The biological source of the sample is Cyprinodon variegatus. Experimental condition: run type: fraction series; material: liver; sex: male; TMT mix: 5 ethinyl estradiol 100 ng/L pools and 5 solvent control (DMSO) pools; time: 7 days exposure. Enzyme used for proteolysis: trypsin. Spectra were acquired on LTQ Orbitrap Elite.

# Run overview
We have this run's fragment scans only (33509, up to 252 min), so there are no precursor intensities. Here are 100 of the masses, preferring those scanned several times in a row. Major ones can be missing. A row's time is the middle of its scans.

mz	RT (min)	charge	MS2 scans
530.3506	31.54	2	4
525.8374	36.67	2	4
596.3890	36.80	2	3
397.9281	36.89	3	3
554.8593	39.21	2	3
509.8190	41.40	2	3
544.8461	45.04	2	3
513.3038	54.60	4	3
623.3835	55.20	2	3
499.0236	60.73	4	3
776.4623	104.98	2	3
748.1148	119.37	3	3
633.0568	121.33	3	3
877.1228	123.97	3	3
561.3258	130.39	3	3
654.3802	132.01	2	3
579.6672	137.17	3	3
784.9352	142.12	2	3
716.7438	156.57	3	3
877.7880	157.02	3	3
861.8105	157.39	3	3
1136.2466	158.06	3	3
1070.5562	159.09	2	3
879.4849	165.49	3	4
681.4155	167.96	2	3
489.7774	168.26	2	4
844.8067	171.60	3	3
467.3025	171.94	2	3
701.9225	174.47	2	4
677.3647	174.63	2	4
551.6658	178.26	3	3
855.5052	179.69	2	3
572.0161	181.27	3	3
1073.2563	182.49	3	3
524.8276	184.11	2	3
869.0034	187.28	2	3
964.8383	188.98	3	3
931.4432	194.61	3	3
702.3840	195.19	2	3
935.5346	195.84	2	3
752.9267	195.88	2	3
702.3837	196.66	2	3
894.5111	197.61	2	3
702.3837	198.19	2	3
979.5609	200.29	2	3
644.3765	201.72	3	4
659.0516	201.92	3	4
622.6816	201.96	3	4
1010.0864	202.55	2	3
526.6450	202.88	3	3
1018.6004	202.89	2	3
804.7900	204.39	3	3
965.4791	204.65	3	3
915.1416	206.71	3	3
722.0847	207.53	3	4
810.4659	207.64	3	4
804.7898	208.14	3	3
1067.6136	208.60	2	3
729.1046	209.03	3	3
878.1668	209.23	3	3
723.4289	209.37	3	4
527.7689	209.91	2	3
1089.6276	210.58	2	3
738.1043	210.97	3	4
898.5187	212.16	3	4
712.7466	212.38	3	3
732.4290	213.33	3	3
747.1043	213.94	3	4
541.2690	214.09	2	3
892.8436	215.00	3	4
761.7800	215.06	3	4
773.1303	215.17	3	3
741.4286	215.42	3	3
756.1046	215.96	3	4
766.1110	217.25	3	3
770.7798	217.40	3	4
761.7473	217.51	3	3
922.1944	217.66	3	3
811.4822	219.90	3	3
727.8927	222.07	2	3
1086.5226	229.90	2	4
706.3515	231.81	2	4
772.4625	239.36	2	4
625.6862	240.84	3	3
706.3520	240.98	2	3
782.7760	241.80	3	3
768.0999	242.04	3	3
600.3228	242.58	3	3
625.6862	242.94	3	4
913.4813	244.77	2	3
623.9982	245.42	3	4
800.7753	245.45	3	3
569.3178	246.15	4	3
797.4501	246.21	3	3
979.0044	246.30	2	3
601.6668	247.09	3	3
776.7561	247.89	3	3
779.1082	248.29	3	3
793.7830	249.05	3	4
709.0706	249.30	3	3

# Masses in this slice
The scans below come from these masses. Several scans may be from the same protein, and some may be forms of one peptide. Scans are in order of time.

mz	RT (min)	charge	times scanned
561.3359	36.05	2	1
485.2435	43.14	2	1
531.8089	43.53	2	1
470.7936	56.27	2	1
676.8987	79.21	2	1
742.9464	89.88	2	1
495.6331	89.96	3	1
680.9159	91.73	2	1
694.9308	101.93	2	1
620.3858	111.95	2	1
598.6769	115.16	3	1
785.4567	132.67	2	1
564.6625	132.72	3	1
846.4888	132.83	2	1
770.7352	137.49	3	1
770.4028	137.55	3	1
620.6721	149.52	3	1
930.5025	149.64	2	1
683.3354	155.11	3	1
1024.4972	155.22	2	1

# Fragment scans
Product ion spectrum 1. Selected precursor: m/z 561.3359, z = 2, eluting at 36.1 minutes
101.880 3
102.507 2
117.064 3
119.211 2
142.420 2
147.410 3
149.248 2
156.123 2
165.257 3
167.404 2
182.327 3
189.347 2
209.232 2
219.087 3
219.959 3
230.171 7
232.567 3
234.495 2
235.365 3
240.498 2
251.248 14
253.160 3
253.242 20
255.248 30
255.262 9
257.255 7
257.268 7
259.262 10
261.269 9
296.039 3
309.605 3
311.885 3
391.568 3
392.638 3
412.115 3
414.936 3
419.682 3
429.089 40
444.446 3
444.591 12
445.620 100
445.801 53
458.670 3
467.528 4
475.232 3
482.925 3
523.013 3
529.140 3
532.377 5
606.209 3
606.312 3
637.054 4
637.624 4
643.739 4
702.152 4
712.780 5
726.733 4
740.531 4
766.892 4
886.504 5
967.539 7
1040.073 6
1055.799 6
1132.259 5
Best hit: no peptide assigned

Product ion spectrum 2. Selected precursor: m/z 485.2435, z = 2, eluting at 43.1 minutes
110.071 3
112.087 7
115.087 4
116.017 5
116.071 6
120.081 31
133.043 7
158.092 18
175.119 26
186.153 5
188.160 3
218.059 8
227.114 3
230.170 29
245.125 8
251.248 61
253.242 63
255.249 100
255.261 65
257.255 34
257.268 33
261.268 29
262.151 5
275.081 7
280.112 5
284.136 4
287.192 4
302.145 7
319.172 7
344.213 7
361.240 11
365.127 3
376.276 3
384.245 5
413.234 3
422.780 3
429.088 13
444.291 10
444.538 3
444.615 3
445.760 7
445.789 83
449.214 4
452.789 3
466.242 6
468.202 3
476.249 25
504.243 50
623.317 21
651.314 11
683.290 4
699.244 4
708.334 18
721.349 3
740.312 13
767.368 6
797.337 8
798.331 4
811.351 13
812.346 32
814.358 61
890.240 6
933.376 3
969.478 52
Best hit: (+229.16)-GGC(+57.02)FGSR
Estimated probability: 99%
Protein: Catenin delta 1 (A0A3Q2DH49)
Explained peaks: 175.119 y1 +R | 262.151 y2 +S | 319.172 y3 +G | 466.242 y4 +F | 683.290 y6 +GC(+57.02) | 287.192 b1 +(+229.16)-G | 344.213 b2 +G | 504.243 b3 +C(+57.02) | 651.314 b4 +F | 708.334 b5 +G | 158.092 y1-NH3 | 245.125 y2-NH3 | 302.145 y3-NH3 | 449.214 y4-NH3 | 476.249 a3 | 623.317 a4 | 969.478 p | 365.127 int. GC(+57.02)F | 112.087 immonium R-NH3 | 120.081 immonium F | 133.043 immonium C(cam) | 230.170 whole tag

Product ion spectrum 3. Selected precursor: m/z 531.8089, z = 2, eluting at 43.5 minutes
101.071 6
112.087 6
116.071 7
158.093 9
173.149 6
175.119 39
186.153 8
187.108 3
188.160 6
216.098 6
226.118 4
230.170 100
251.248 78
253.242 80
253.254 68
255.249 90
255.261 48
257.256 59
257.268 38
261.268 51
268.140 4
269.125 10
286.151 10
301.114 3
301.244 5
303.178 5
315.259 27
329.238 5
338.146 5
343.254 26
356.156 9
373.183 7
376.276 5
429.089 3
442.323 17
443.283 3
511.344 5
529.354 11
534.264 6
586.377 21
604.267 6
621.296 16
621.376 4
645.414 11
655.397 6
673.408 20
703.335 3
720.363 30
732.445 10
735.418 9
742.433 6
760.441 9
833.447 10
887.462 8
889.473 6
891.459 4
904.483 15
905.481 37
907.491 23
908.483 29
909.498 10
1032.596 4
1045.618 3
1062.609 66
Best hit: (+229.16)-IVSGSSQR
Estimated probability: 99%
Protein: Si:ch211-103n10.5 (A0A3Q2CTK4)
Explained peaks: 175.119 y1 +R | 303.178 y2 +Q | 534.264 y5 +GSS | 621.296 y6 +S | 720.363 y7 +V | 343.254 b1 +(+229.16)-I | 442.323 b2 +V | 529.354 b3 +S | 586.377 b4 +G | 673.408 b5 +S | 760.441 b6 +S | 158.093 y1-NH3 | 286.151 y2-NH3 | 373.183 y3-NH3 | 604.267 y6-NH3 | 703.335 y7-NH3 | 511.344 b3-H2O | 655.397 b5-H2O | 742.433 b6-H2O | 315.259 a1 | 645.414 a5 | 732.445 a6 | 1062.609 p | 101.071 immonium Q | 112.087 immonium R-NH3 | 230.170 whole tag

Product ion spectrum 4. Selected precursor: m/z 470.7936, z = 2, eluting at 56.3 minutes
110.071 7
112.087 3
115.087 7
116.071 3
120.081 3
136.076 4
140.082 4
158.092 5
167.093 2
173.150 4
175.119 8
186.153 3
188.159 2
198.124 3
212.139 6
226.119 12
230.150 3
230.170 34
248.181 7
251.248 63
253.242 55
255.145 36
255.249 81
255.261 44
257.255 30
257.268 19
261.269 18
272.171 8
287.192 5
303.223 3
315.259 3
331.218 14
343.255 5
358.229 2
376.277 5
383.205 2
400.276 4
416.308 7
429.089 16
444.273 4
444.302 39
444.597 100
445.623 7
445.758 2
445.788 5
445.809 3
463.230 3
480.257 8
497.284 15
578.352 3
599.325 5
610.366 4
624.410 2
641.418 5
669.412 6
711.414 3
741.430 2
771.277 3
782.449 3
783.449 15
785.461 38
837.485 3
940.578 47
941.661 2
Best hit: (+229.16)-TLPGAPR
Estimated probability: 25%
Protein: Histone-lysine N-methyltransferase (A0A3Q2DW68), if the peptide is right
Explained peaks: 175.119 y1 +R | 272.171 y2 +P | 497.284 y5 +PGA | 610.366 y6 +L | 331.218 b1 +(+229.16)-T | 444.302 b2 +L | 669.412 b5 +PGA | 158.092 y1-NH3 | 255.145 y2-NH3 | 383.205 y4-NH3 | 480.257 y5-NH3 | 303.223 a1 | 416.308 a2 | 641.418 a5 | 940.578 p | 112.087 immonium R-NH3 | 230.170 whole tag

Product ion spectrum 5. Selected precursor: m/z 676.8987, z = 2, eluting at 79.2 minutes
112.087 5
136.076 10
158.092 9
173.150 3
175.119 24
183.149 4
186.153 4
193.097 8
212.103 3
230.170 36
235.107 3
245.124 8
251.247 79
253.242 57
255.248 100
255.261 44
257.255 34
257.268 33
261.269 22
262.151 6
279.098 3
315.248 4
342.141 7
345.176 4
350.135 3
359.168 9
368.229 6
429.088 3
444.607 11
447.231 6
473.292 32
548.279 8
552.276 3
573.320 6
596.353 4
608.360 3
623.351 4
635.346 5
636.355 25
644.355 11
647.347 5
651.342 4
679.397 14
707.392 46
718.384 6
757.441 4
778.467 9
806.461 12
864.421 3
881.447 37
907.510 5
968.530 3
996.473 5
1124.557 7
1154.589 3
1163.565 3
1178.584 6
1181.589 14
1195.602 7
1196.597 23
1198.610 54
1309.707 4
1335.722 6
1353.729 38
Best hit: (+229.16)-SQQALPNPIR
Estimated probability: 90%
Protein: Membrane magnesium transporter (A0A3Q2ED48)
Explained peaks: 175.119 y1 +R | 596.353 y5 | 573.320 b3 +(+229.16)-SQQ | 644.355 b4 +A | 757.441 b5 +L | 968.530 b7 +PN | 158.092 y1-NH3 | 368.229 y3-NH3 | 112.087 immonium R-NH3 | 230.170 whole tag

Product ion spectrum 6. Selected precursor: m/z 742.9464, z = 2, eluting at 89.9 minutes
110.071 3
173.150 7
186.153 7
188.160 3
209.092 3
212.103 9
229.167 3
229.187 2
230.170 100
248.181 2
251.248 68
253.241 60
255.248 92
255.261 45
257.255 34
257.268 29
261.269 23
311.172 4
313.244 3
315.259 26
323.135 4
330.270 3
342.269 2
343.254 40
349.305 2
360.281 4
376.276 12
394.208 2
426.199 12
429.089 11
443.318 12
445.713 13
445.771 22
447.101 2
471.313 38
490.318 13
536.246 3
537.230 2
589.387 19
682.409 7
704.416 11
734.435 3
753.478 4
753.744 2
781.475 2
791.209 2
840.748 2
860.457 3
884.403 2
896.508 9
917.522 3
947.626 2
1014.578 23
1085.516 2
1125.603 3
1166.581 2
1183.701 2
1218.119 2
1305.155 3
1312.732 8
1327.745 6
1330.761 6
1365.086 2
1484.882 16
Best hit: (+229.16)-LQPNVDVNK(+229.16)
Estimated probability: 99%
Protein: Uroporphyrinogen decarboxylase (A0A3Q2CIS0)
Explained peaks: 376.276 y1 +K(+229.16) | 490.318 y2 +N | 589.387 y3 +V | 704.416 y4 +D | 917.522 y6 +NV | 1014.578 y7 +P | 343.254 b1 +(+229.16)-L | 471.313 b2 +Q | 682.409 b4 +PN | 781.475 b5 +V | 896.508 b6 +D | 1125.603 y8-NH3 | 315.259 a1 | 443.318 a2 | 753.478 a5 | 734.435 p-NH3++ | 1484.882 p | 311.172 int. PNV | 426.199 int. PNVD | 230.170 whole tag

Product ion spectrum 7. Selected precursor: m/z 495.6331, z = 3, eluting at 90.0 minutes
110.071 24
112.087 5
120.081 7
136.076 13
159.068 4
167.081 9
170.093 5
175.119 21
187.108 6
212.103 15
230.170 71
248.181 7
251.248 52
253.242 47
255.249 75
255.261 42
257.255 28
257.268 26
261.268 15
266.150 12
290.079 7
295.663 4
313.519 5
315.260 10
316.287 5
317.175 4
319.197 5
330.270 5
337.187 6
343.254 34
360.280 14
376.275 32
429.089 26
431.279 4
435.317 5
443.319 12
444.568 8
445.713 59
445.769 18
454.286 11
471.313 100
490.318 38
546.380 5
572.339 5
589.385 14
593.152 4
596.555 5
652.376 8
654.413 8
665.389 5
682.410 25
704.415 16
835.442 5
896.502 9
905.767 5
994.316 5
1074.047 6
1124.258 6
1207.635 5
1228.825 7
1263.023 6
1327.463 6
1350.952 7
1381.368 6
Same neutral mass as scan 6, at another charge and at about the same time. Shared peaks include that scan's b1, b2, b4, b6, y1, y2, y3 and y4.
Best hit: (+229.16)-LQPNVDVNK(+229.16)
Estimated probability: 99%
Protein: Uroporphyrinogen decarboxylase (A0A3Q2CIS0)
Explained peaks: 376.275 y1 +K(+229.16) | 490.318 y2 +N | 589.385 y3 +V | 704.415 y4 +D | 343.254 b1 +(+229.16)-L | 471.313 b2 +Q | 682.410 b4 +PN | 896.502 b6 +VD | 454.286 b2-NH3 | 665.389 b4-NH3 | 315.260 a1 | 443.319 a2 | 654.413 a4 | 230.170 whole tag

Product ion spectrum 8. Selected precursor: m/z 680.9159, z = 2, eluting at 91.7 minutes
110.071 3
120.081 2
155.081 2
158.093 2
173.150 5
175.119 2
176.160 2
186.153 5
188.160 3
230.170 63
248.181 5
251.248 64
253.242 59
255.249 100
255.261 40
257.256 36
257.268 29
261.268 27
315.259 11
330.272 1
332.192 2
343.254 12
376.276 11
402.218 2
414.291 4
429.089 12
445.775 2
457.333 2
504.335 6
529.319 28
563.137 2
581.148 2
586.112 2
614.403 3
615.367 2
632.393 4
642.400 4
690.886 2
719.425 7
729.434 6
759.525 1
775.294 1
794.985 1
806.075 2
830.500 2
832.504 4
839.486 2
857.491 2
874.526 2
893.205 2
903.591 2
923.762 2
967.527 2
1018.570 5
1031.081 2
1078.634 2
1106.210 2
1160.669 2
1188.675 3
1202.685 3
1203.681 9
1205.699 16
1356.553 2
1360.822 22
Best hit: (+229.16)-LADLSQQK(+229.16)
Estimated probability: 99%
Protein: Mitochondrial import inner membrane translocase subunit TIM50 (A0A3Q2C724)
Explained peaks: 376.276 y1 +K(+229.16) | 504.335 y2 +Q | 632.393 y3 +Q | 719.425 y4 +S | 832.504 y5 +L | 1018.570 y7 +AD | 343.254 b1 +(+229.16)-L | 414.291 b2 +A | 529.319 b3 +D | 642.400 b4 +L | 729.434 b5 +S | 857.491 b6 +Q | 615.367 y3-NH3 | 839.486 b6-H2O | 315.259 a1 | 614.403 a4 | 1360.822 p | 230.170 whole tag

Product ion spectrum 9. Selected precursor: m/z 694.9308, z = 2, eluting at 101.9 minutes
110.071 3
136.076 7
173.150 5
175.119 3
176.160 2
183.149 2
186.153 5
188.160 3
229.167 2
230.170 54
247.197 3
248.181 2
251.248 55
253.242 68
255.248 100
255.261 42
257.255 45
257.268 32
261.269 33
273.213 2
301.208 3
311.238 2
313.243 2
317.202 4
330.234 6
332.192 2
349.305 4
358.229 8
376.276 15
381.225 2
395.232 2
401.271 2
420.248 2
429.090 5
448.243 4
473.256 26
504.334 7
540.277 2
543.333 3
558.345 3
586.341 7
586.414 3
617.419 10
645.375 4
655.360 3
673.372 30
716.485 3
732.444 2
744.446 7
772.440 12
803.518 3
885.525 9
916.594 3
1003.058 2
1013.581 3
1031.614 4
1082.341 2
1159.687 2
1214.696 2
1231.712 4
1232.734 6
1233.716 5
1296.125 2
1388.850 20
Best hit: (+229.16)-QDLSVLQK(+229.16)
Estimated probability: 99%
Protein: Ubiquitin thioesterase (A0A3Q2CN41)
Explained peaks: 376.276 y1 +K(+229.16) | 504.334 y2 +Q | 617.419 y3 +L | 716.485 y4 +V | 803.518 y5 +S | 358.229 b1 +(+229.16)-Q | 473.256 b2 +D | 586.341 b3 +L | 673.372 b4 +S | 772.440 b5 +V | 885.525 b6 +L | 1013.581 b7 +Q | 655.360 b4-H2O | 330.234 a1 | 558.345 a3 | 645.375 a4 | 744.446 a5 | 1388.850 p | 230.170 whole tag

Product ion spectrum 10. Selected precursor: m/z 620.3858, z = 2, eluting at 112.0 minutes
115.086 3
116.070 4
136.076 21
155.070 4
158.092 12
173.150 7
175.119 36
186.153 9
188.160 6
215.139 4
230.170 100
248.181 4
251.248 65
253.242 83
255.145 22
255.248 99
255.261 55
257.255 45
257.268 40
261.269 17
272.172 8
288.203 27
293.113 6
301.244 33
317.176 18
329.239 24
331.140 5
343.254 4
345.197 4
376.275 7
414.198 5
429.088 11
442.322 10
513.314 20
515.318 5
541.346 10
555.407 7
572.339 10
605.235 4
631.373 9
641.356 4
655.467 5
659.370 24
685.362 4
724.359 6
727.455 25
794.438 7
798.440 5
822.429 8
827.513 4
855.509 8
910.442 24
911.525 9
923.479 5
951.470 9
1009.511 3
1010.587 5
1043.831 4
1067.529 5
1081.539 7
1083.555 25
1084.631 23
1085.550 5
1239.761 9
Best hit: (+229.16)-VLLGDQLPR
Estimated probability: 99%
Protein: Proteasome subunit beta (A0A3Q2D7G2)
Explained peaks: 175.119 y1 +R | 272.172 y2 +P | 513.314 y4 +QL | 685.362 y6 +GD | 798.440 y7 +L | 911.525 y8 +L | 329.239 b1 +(+229.16)-V | 442.322 b2 +L | 555.407 b3 +L | 727.455 b5 +GD | 855.509 b6 +Q | 158.092 y1-NH3 | 255.145 y2-NH3 | 301.244 a1 | 827.513 a6 | 1239.761 p | 414.198 int. LGDQ | 230.170 whole tag

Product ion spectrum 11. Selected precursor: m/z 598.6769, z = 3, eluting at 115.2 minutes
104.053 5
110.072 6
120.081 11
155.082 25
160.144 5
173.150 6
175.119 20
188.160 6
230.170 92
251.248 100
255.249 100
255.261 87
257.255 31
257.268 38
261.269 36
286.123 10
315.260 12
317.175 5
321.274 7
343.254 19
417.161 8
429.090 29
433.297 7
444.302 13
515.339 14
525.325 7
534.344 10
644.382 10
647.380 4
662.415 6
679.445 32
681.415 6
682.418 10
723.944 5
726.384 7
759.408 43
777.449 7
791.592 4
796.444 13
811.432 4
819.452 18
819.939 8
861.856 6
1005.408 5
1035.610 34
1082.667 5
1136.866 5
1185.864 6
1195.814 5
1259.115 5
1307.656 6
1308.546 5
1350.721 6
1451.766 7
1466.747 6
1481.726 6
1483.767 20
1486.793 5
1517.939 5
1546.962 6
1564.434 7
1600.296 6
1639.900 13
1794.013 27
Best hit: (+229.16)-ITAEDLQDK(+229.16)FR
Estimated probability: 99%
Protein: Prune exopolyphosphatase (A0A3Q2CWS8)
Explained peaks: 175.119 y1 +R | 679.445 y3 +K(+229.16)F | 1035.610 y6 +LQD | 1350.721 y9 +AED | 1451.766 y10 +T | 726.384 y10++ | 343.254 b1 +(+229.16)-I | 444.302 b2 +T | 515.339 b3 +A | 644.382 b4 +E | 759.408 b5 +D | 662.415 y3-NH3 | 777.449 y4-NH3 | 315.260 a1 | 1794.013 p | 417.161 int. TAED | 120.081 immonium F | 230.170 whole tag

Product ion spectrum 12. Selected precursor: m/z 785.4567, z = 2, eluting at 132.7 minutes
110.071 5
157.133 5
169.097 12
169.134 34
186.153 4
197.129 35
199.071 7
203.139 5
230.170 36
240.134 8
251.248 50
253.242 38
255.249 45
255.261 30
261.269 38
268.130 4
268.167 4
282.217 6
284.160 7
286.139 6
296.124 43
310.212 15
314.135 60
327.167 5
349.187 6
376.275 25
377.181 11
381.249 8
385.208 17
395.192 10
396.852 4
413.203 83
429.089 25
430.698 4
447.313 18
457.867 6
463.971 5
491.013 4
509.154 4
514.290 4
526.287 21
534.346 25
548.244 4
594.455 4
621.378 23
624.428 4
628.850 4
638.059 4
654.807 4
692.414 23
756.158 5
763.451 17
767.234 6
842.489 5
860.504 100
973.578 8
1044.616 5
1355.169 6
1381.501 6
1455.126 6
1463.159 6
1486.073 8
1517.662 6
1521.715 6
Best hit: (+42.01)-SSPVIALPAASSAK(+229.16)
Estimated probability: 99%
Protein: Si:ch211-103n10.5 (A0A3Q2CTK4)
Explained peaks: 376.275 y1 +K(+229.16) | 447.313 y2 +A | 534.346 y3 +S | 621.378 y4 +S | 692.414 y5 +A | 763.451 y6 +A | 860.504 y7 +P | 1044.616 y9 +AL | 314.135 b3 +(+42.01)-SSP | 413.203 b4 +V | 526.287 b5 +I | 842.489 y7-H2O | 199.071 b2-H2O | 296.124 b3-H2O | 395.192 b4-H2O | 286.139 a3 | 385.208 a4 | 169.097 int. PA | 169.134 int. PV-CO | 197.129 int. PV | 240.134 int. PAA | 284.160 int. SPV | 310.212 int. PVI | 327.167 int. PAAS | 381.249 int. PVIA | 230.170 whole tag

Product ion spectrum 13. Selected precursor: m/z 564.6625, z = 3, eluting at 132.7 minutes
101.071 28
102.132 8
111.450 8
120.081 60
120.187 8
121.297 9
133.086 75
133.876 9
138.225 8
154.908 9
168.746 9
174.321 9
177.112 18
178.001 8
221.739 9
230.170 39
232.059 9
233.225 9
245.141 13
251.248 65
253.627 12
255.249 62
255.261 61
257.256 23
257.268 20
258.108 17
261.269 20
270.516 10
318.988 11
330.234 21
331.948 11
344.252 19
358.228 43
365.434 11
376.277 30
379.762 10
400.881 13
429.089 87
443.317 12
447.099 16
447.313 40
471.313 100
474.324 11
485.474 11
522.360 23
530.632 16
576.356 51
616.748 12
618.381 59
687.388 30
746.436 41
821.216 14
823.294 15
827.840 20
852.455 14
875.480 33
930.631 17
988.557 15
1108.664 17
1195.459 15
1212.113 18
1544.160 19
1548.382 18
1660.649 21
Best hit: (+229.16)-GALFQELQEAK(+229.16)
Estimated probability: 99%
Protein: Prune exopolyphosphatase (A0A3Q2CWS8)
Explained peaks: 376.277 y1 +K(+229.16) | 447.313 y2 +A | 576.356 y3 +E | 358.228 b2 +(+229.16)-GA | 471.313 b3 +L | 618.381 b4 +F | 746.436 b5 +Q | 875.480 b6 +E | 988.557 b7 +L | 687.388 y4-NH3 | 330.234 a2 | 443.317 a3 | 101.071 immonium Q | 120.081 immonium F | 230.170 whole tag

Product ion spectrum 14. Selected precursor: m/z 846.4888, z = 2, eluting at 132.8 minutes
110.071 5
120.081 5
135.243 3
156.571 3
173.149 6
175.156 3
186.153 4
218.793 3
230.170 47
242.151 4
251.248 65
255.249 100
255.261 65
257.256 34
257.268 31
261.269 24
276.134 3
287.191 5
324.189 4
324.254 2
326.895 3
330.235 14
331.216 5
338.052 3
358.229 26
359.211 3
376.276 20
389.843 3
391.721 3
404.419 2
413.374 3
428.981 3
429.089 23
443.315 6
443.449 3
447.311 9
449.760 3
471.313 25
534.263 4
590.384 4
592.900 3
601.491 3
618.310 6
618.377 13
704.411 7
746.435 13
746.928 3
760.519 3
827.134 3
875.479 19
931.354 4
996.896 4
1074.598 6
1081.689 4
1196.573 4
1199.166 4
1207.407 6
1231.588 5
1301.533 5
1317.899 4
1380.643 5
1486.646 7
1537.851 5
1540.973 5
Same neutral mass as scan 13, at another charge and at about the same time. Shared peaks include that scan's b2, b3, b4, b5, b6, y1 and y2.
Best hit: (+229.16)-GALFQELQEAK(+229.16)
Estimated probability: 99%
Protein: Prune exopolyphosphatase (A0A3Q2CWS8)
Explained peaks: 376.276 y1 +K(+229.16) | 447.311 y2 +A | 704.411 y4 +QE | 1074.598 y7 +QEL | 287.191 b1 +(+229.16)-G | 358.229 b2 +A | 471.313 b3 +L | 618.377 b4 +F | 746.435 b5 +Q | 875.479 b6 +E | 330.235 a2 | 443.315 a3 | 590.384 a4 | 120.081 immonium F | 230.170 whole tag

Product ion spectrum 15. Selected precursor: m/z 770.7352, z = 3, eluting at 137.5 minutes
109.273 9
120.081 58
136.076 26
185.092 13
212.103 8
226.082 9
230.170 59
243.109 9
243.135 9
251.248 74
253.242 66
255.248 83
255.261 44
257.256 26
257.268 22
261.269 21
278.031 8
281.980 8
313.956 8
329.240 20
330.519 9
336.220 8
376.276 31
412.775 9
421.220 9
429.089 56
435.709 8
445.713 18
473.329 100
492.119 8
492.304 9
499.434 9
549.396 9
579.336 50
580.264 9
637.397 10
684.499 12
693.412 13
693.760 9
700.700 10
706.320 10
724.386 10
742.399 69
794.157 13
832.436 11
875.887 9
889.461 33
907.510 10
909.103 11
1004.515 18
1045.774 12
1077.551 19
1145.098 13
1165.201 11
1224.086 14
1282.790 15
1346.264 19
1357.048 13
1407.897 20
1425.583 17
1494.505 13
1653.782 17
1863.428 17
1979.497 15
Best hit: (+229.16)-VYSYFNQNLEEGYPK(+229.16) picked at isotope +1
Estimated probability: 98%
Protein: Hemopexin (A0A3Q2CMJ7)
Explained peaks: 376.276 y1 +K(+229.16) | 473.329 y2 +P | 693.412 y4 +GY | 329.240 b1 +(+229.16)-V | 492.304 b2 +Y | 579.336 b3 +S | 742.399 b4 +Y | 889.461 b5 +F | 724.386 b4-H2O | 120.081 immonium F | 136.076 immonium Y | 230.170 whole tag

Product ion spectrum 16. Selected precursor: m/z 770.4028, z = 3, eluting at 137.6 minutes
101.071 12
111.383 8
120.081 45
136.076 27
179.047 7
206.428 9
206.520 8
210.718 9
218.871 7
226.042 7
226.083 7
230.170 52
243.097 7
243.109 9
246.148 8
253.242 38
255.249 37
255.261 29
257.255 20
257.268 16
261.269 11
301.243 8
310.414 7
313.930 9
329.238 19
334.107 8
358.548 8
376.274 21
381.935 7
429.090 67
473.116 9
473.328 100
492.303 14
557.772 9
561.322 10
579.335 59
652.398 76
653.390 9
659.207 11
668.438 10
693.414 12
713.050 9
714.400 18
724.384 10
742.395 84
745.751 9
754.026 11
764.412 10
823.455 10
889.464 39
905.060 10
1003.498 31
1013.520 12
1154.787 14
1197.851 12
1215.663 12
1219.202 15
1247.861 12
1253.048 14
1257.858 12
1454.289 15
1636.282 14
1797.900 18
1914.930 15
Best hit: (+229.16)-VYSYFNQNLEEGYPK(+229.16)
Estimated probability: 99%
Protein: Hemopexin (A0A3Q2CMJ7)
Explained peaks: 376.274 y1 +K(+229.16) | 473.328 y2 +P | 693.414 y4 +GY | 329.238 b1 +(+229.16)-V | 492.303 b2 +Y | 579.335 b3 +S | 742.395 b4 +Y | 889.464 b5 +F | 1003.498 b6 +N | 561.322 b3-H2O | 724.384 b4-H2O | 301.243 a1 | 714.400 a4 | 101.071 immonium Q | 120.081 immonium F | 136.076 immonium Y | 230.170 whole tag

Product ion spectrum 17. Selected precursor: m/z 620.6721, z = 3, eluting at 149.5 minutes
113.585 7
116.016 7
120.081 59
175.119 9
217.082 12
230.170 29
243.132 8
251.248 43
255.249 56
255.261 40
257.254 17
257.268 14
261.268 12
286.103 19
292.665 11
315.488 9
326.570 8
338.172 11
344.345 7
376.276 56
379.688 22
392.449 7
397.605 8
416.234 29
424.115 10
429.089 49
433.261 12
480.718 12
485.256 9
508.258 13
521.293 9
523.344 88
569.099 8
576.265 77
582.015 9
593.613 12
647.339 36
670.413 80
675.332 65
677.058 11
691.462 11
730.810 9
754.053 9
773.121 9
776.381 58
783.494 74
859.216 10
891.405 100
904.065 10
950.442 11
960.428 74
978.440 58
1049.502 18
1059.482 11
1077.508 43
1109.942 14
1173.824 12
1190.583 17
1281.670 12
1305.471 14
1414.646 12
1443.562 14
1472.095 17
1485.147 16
Best hit: (+229.16)-GEC(+57.02)VTDSVLFFK(+229.16)
Estimated probability: 99%
Protein: Hemopexin (A0A3Q2CMJ7)
Explained peaks: 376.276 y1 +K(+229.16) | 523.344 y2 +F | 670.413 y3 +F | 783.494 y4 +L | 416.234 b2 +(+229.16)-GE | 576.265 b3 +C(+57.02) | 675.332 b4 +V | 776.381 b5 +T | 891.405 b6 +D | 978.440 b7 +S | 1077.508 b8 +V | 1190.583 b9 +L | 960.428 b7-H2O | 647.339 a4 | 950.442 a7 | 217.082 int. TD | 120.081 immonium F | 230.170 whole tag

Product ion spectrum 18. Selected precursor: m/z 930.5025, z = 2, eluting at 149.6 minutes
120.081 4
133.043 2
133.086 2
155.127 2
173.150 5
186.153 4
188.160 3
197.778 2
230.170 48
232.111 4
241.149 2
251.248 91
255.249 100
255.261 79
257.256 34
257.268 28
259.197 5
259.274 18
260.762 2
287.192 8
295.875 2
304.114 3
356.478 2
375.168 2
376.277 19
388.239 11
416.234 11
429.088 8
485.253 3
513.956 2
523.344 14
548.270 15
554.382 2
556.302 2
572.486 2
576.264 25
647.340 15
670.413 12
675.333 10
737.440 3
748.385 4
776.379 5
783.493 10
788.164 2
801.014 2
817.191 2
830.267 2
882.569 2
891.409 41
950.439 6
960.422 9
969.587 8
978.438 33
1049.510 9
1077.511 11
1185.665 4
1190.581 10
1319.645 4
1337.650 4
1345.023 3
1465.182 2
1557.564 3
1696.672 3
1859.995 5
Same neutral mass as scan 17, in a different charge state and at about the same time. The peaks in common include scan 17's b6, b7, b8, b9, y1, y2, y3 and y4.
Best hit: (+229.16)-GEC(+57.02)VTDSVLFFK(+229.16)
Estimated probability: 99%
Protein: Hemopexin (A0A3Q2CMJ7)
Explained peaks: 376.277 y1 +K(+229.16) | 523.344 y2 +F | 670.413 y3 +F | 783.493 y4 +L | 882.569 y5 +V | 969.587 y6 +S | 1185.665 y8 +TD | 287.192 b1 +(+229.16)-G | 416.234 b2 +E | 576.264 b3 +C(+57.02) | 675.333 b4 +V | 776.379 b5 +T | 891.409 b6 +D | 978.438 b7 +S | 1077.511 b8 +V | 1190.581 b9 +L | 1337.650 b10 +F | 960.422 b7-H2O | 1319.645 b10-H2O | 259.197 a1 | 388.239 a2 | 548.270 a3 | 647.340 a4 | 748.385 a5 | 950.439 a7 | 1049.510 a8 | 1859.995 p | 304.114 int. TDS | 120.081 immonium F | 133.043 immonium C(cam) | 230.170 whole tag

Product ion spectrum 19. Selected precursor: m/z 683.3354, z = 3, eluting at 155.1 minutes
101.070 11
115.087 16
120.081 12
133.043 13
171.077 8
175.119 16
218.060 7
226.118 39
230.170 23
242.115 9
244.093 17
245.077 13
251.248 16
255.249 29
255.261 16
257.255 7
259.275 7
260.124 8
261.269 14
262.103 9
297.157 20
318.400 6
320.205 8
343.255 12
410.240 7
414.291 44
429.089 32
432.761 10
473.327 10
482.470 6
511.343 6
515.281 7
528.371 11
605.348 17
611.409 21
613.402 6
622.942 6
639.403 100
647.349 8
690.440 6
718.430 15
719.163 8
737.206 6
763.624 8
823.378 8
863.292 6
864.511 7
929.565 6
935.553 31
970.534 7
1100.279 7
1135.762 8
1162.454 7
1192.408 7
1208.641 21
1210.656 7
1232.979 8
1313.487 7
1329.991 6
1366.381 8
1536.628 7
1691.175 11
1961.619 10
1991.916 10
Best hit: (+229.16)-IAPQPQAITSAMMGC(+57.02)QD
Estimated probability: 90%
Protein: Hemopexin (A0A3Q2CMJ7)
Explained peaks: 262.103 y2 +QD | 343.255 b1 +(+229.16)-I | 414.291 b2 +A | 511.343 b3 +P | 639.403 b4 +Q | 864.511 b6 +PQ | 935.553 b7 +A | 244.093 y2-H2O | 245.077 y2-NH3 | 611.409 a4 | 242.115 int. TSA-H2O | 260.124 int. TSA | 297.157 int. APQ | 410.240 int. PQAI | 101.070 immonium Q | 133.043 immonium C(cam) | 230.170 whole tag

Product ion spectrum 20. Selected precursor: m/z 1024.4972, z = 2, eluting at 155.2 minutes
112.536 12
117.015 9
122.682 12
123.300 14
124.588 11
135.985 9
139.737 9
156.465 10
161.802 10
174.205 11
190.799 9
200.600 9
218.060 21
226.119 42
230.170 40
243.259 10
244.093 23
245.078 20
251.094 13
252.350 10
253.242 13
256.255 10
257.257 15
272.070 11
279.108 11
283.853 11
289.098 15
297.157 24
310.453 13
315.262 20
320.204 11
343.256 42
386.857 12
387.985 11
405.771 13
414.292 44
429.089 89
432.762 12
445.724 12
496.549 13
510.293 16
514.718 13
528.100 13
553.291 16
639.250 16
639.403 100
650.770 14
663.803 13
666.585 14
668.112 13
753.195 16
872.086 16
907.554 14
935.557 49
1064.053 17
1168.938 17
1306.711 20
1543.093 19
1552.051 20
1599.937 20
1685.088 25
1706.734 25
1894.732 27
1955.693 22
The same neutral mass as scan 19, in a different charge state and at about the same time. Recurring here: that scan's b1, b2, b4 and b7.
Best hit: (+229.16)-IAPQPQAITSAMMGC(+57.02)QD
Estimated probability: 90%
Protein: Hemopexin (A0A3Q2CMJ7)
Explained peaks: 343.256 b1 +(+229.16)-I | 414.292 b2 +A | 639.403 b4 +PQ | 935.557 b7 +PQA | 244.093 y2-H2O | 245.078 y2-NH3 | 315.262 a1 | 907.554 a7 | 297.157 int. APQ | 230.170 whole tag

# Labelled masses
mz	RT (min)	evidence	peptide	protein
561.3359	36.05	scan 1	unknown	-
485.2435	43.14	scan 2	(+229.16)-GGC(+57.02)FGSR	Catenin delta 1 (A0A3Q2DH49)
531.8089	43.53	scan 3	(+229.16)-IVSGSSQR	Si:ch211-103n10.5 (A0A3Q2CTK4)
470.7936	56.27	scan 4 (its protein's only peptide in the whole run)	(+229.16)-TLPGAPR (only a guess)	Histone-lysine N-methyltransferase (A0A3Q2DW68), if the peptide is right (rests on one peptide)
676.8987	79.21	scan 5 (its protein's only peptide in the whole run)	(+229.16)-SQQALPNPIR	Membrane magnesium transporter (A0A3Q2ED48) (rests on one peptide)
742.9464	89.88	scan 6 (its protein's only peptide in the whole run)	(+229.16)-LQPNVDVNK(+229.16)	Uroporphyrinogen decarboxylase (A0A3Q2CIS0) (rests on one peptide)
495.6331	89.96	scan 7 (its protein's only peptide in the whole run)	(+229.16)-LQPNVDVNK(+229.16)	Uroporphyrinogen decarboxylase (A0A3Q2CIS0) (rests on one peptide)
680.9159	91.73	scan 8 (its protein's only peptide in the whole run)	(+229.16)-LADLSQQK(+229.16)	Mitochondrial import inner membrane translocase subunit TIM50 (A0A3Q2C724) (rests on one peptide)
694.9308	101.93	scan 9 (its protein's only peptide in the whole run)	(+229.16)-QDLSVLQK(+229.16)	Ubiquitin thioesterase (A0A3Q2CN41) (rests on one peptide)
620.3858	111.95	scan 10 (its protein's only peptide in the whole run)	(+229.16)-VLLGDQLPR	Proteasome subunit beta (A0A3Q2D7G2) (rests on one peptide)
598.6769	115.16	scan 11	(+229.16)-ITAEDLQDK(+229.16)FR	Prune exopolyphosphatase (A0A3Q2CWS8)
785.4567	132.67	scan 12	(+42.01)-SSPVIALPAASSAK(+229.16)	Si:ch211-103n10.5 (A0A3Q2CTK4)
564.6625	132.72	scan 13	(+229.16)-GALFQELQEAK(+229.16)	Prune exopolyphosphatase (A0A3Q2CWS8)
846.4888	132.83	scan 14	(+229.16)-GALFQELQEAK(+229.16)	Prune exopolyphosphatase (A0A3Q2CWS8)
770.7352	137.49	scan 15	(+229.16)-VYSYFNQNLEEGYPK(+229.16) picked at isotope +1	Hemopexin (A0A3Q2CMJ7)
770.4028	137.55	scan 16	(+229.16)-VYSYFNQNLEEGYPK(+229.16)	Hemopexin (A0A3Q2CMJ7)
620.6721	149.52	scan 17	(+229.16)-GEC(+57.02)VTDSVLFFK(+229.16)	Hemopexin (A0A3Q2CMJ7)
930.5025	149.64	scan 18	(+229.16)-GEC(+57.02)VTDSVLFFK(+229.16)	Hemopexin (A0A3Q2CMJ7)
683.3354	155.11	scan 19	(+229.16)-IAPQPQAITSAMMGC(+57.02)QD	Hemopexin (A0A3Q2CMJ7)
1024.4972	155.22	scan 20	(+229.16)-IAPQPQAITSAMMGC(+57.02)QD	Hemopexin (A0A3Q2CMJ7)

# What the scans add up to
- Scans 3 and 12: 2 peptides of Si:ch211-103n10.5 (A0A3Q2CTK4). These scans cover residues 2-15 and 35-42 of its 113 residues.
- Scans 11, 13 and 14: 2 peptides of Prune exopolyphosphatase (A0A3Q2CWS8). These scans cover residues 219-229 and 407-417 of its 424 residues.
- Scans 15, 16, 17, 18, 19 and 20: 3 peptides of Hemopexin (A0A3Q2CMJ7). These scans cover residues 113-127, 149-160 and 414-430 of its 430 residues.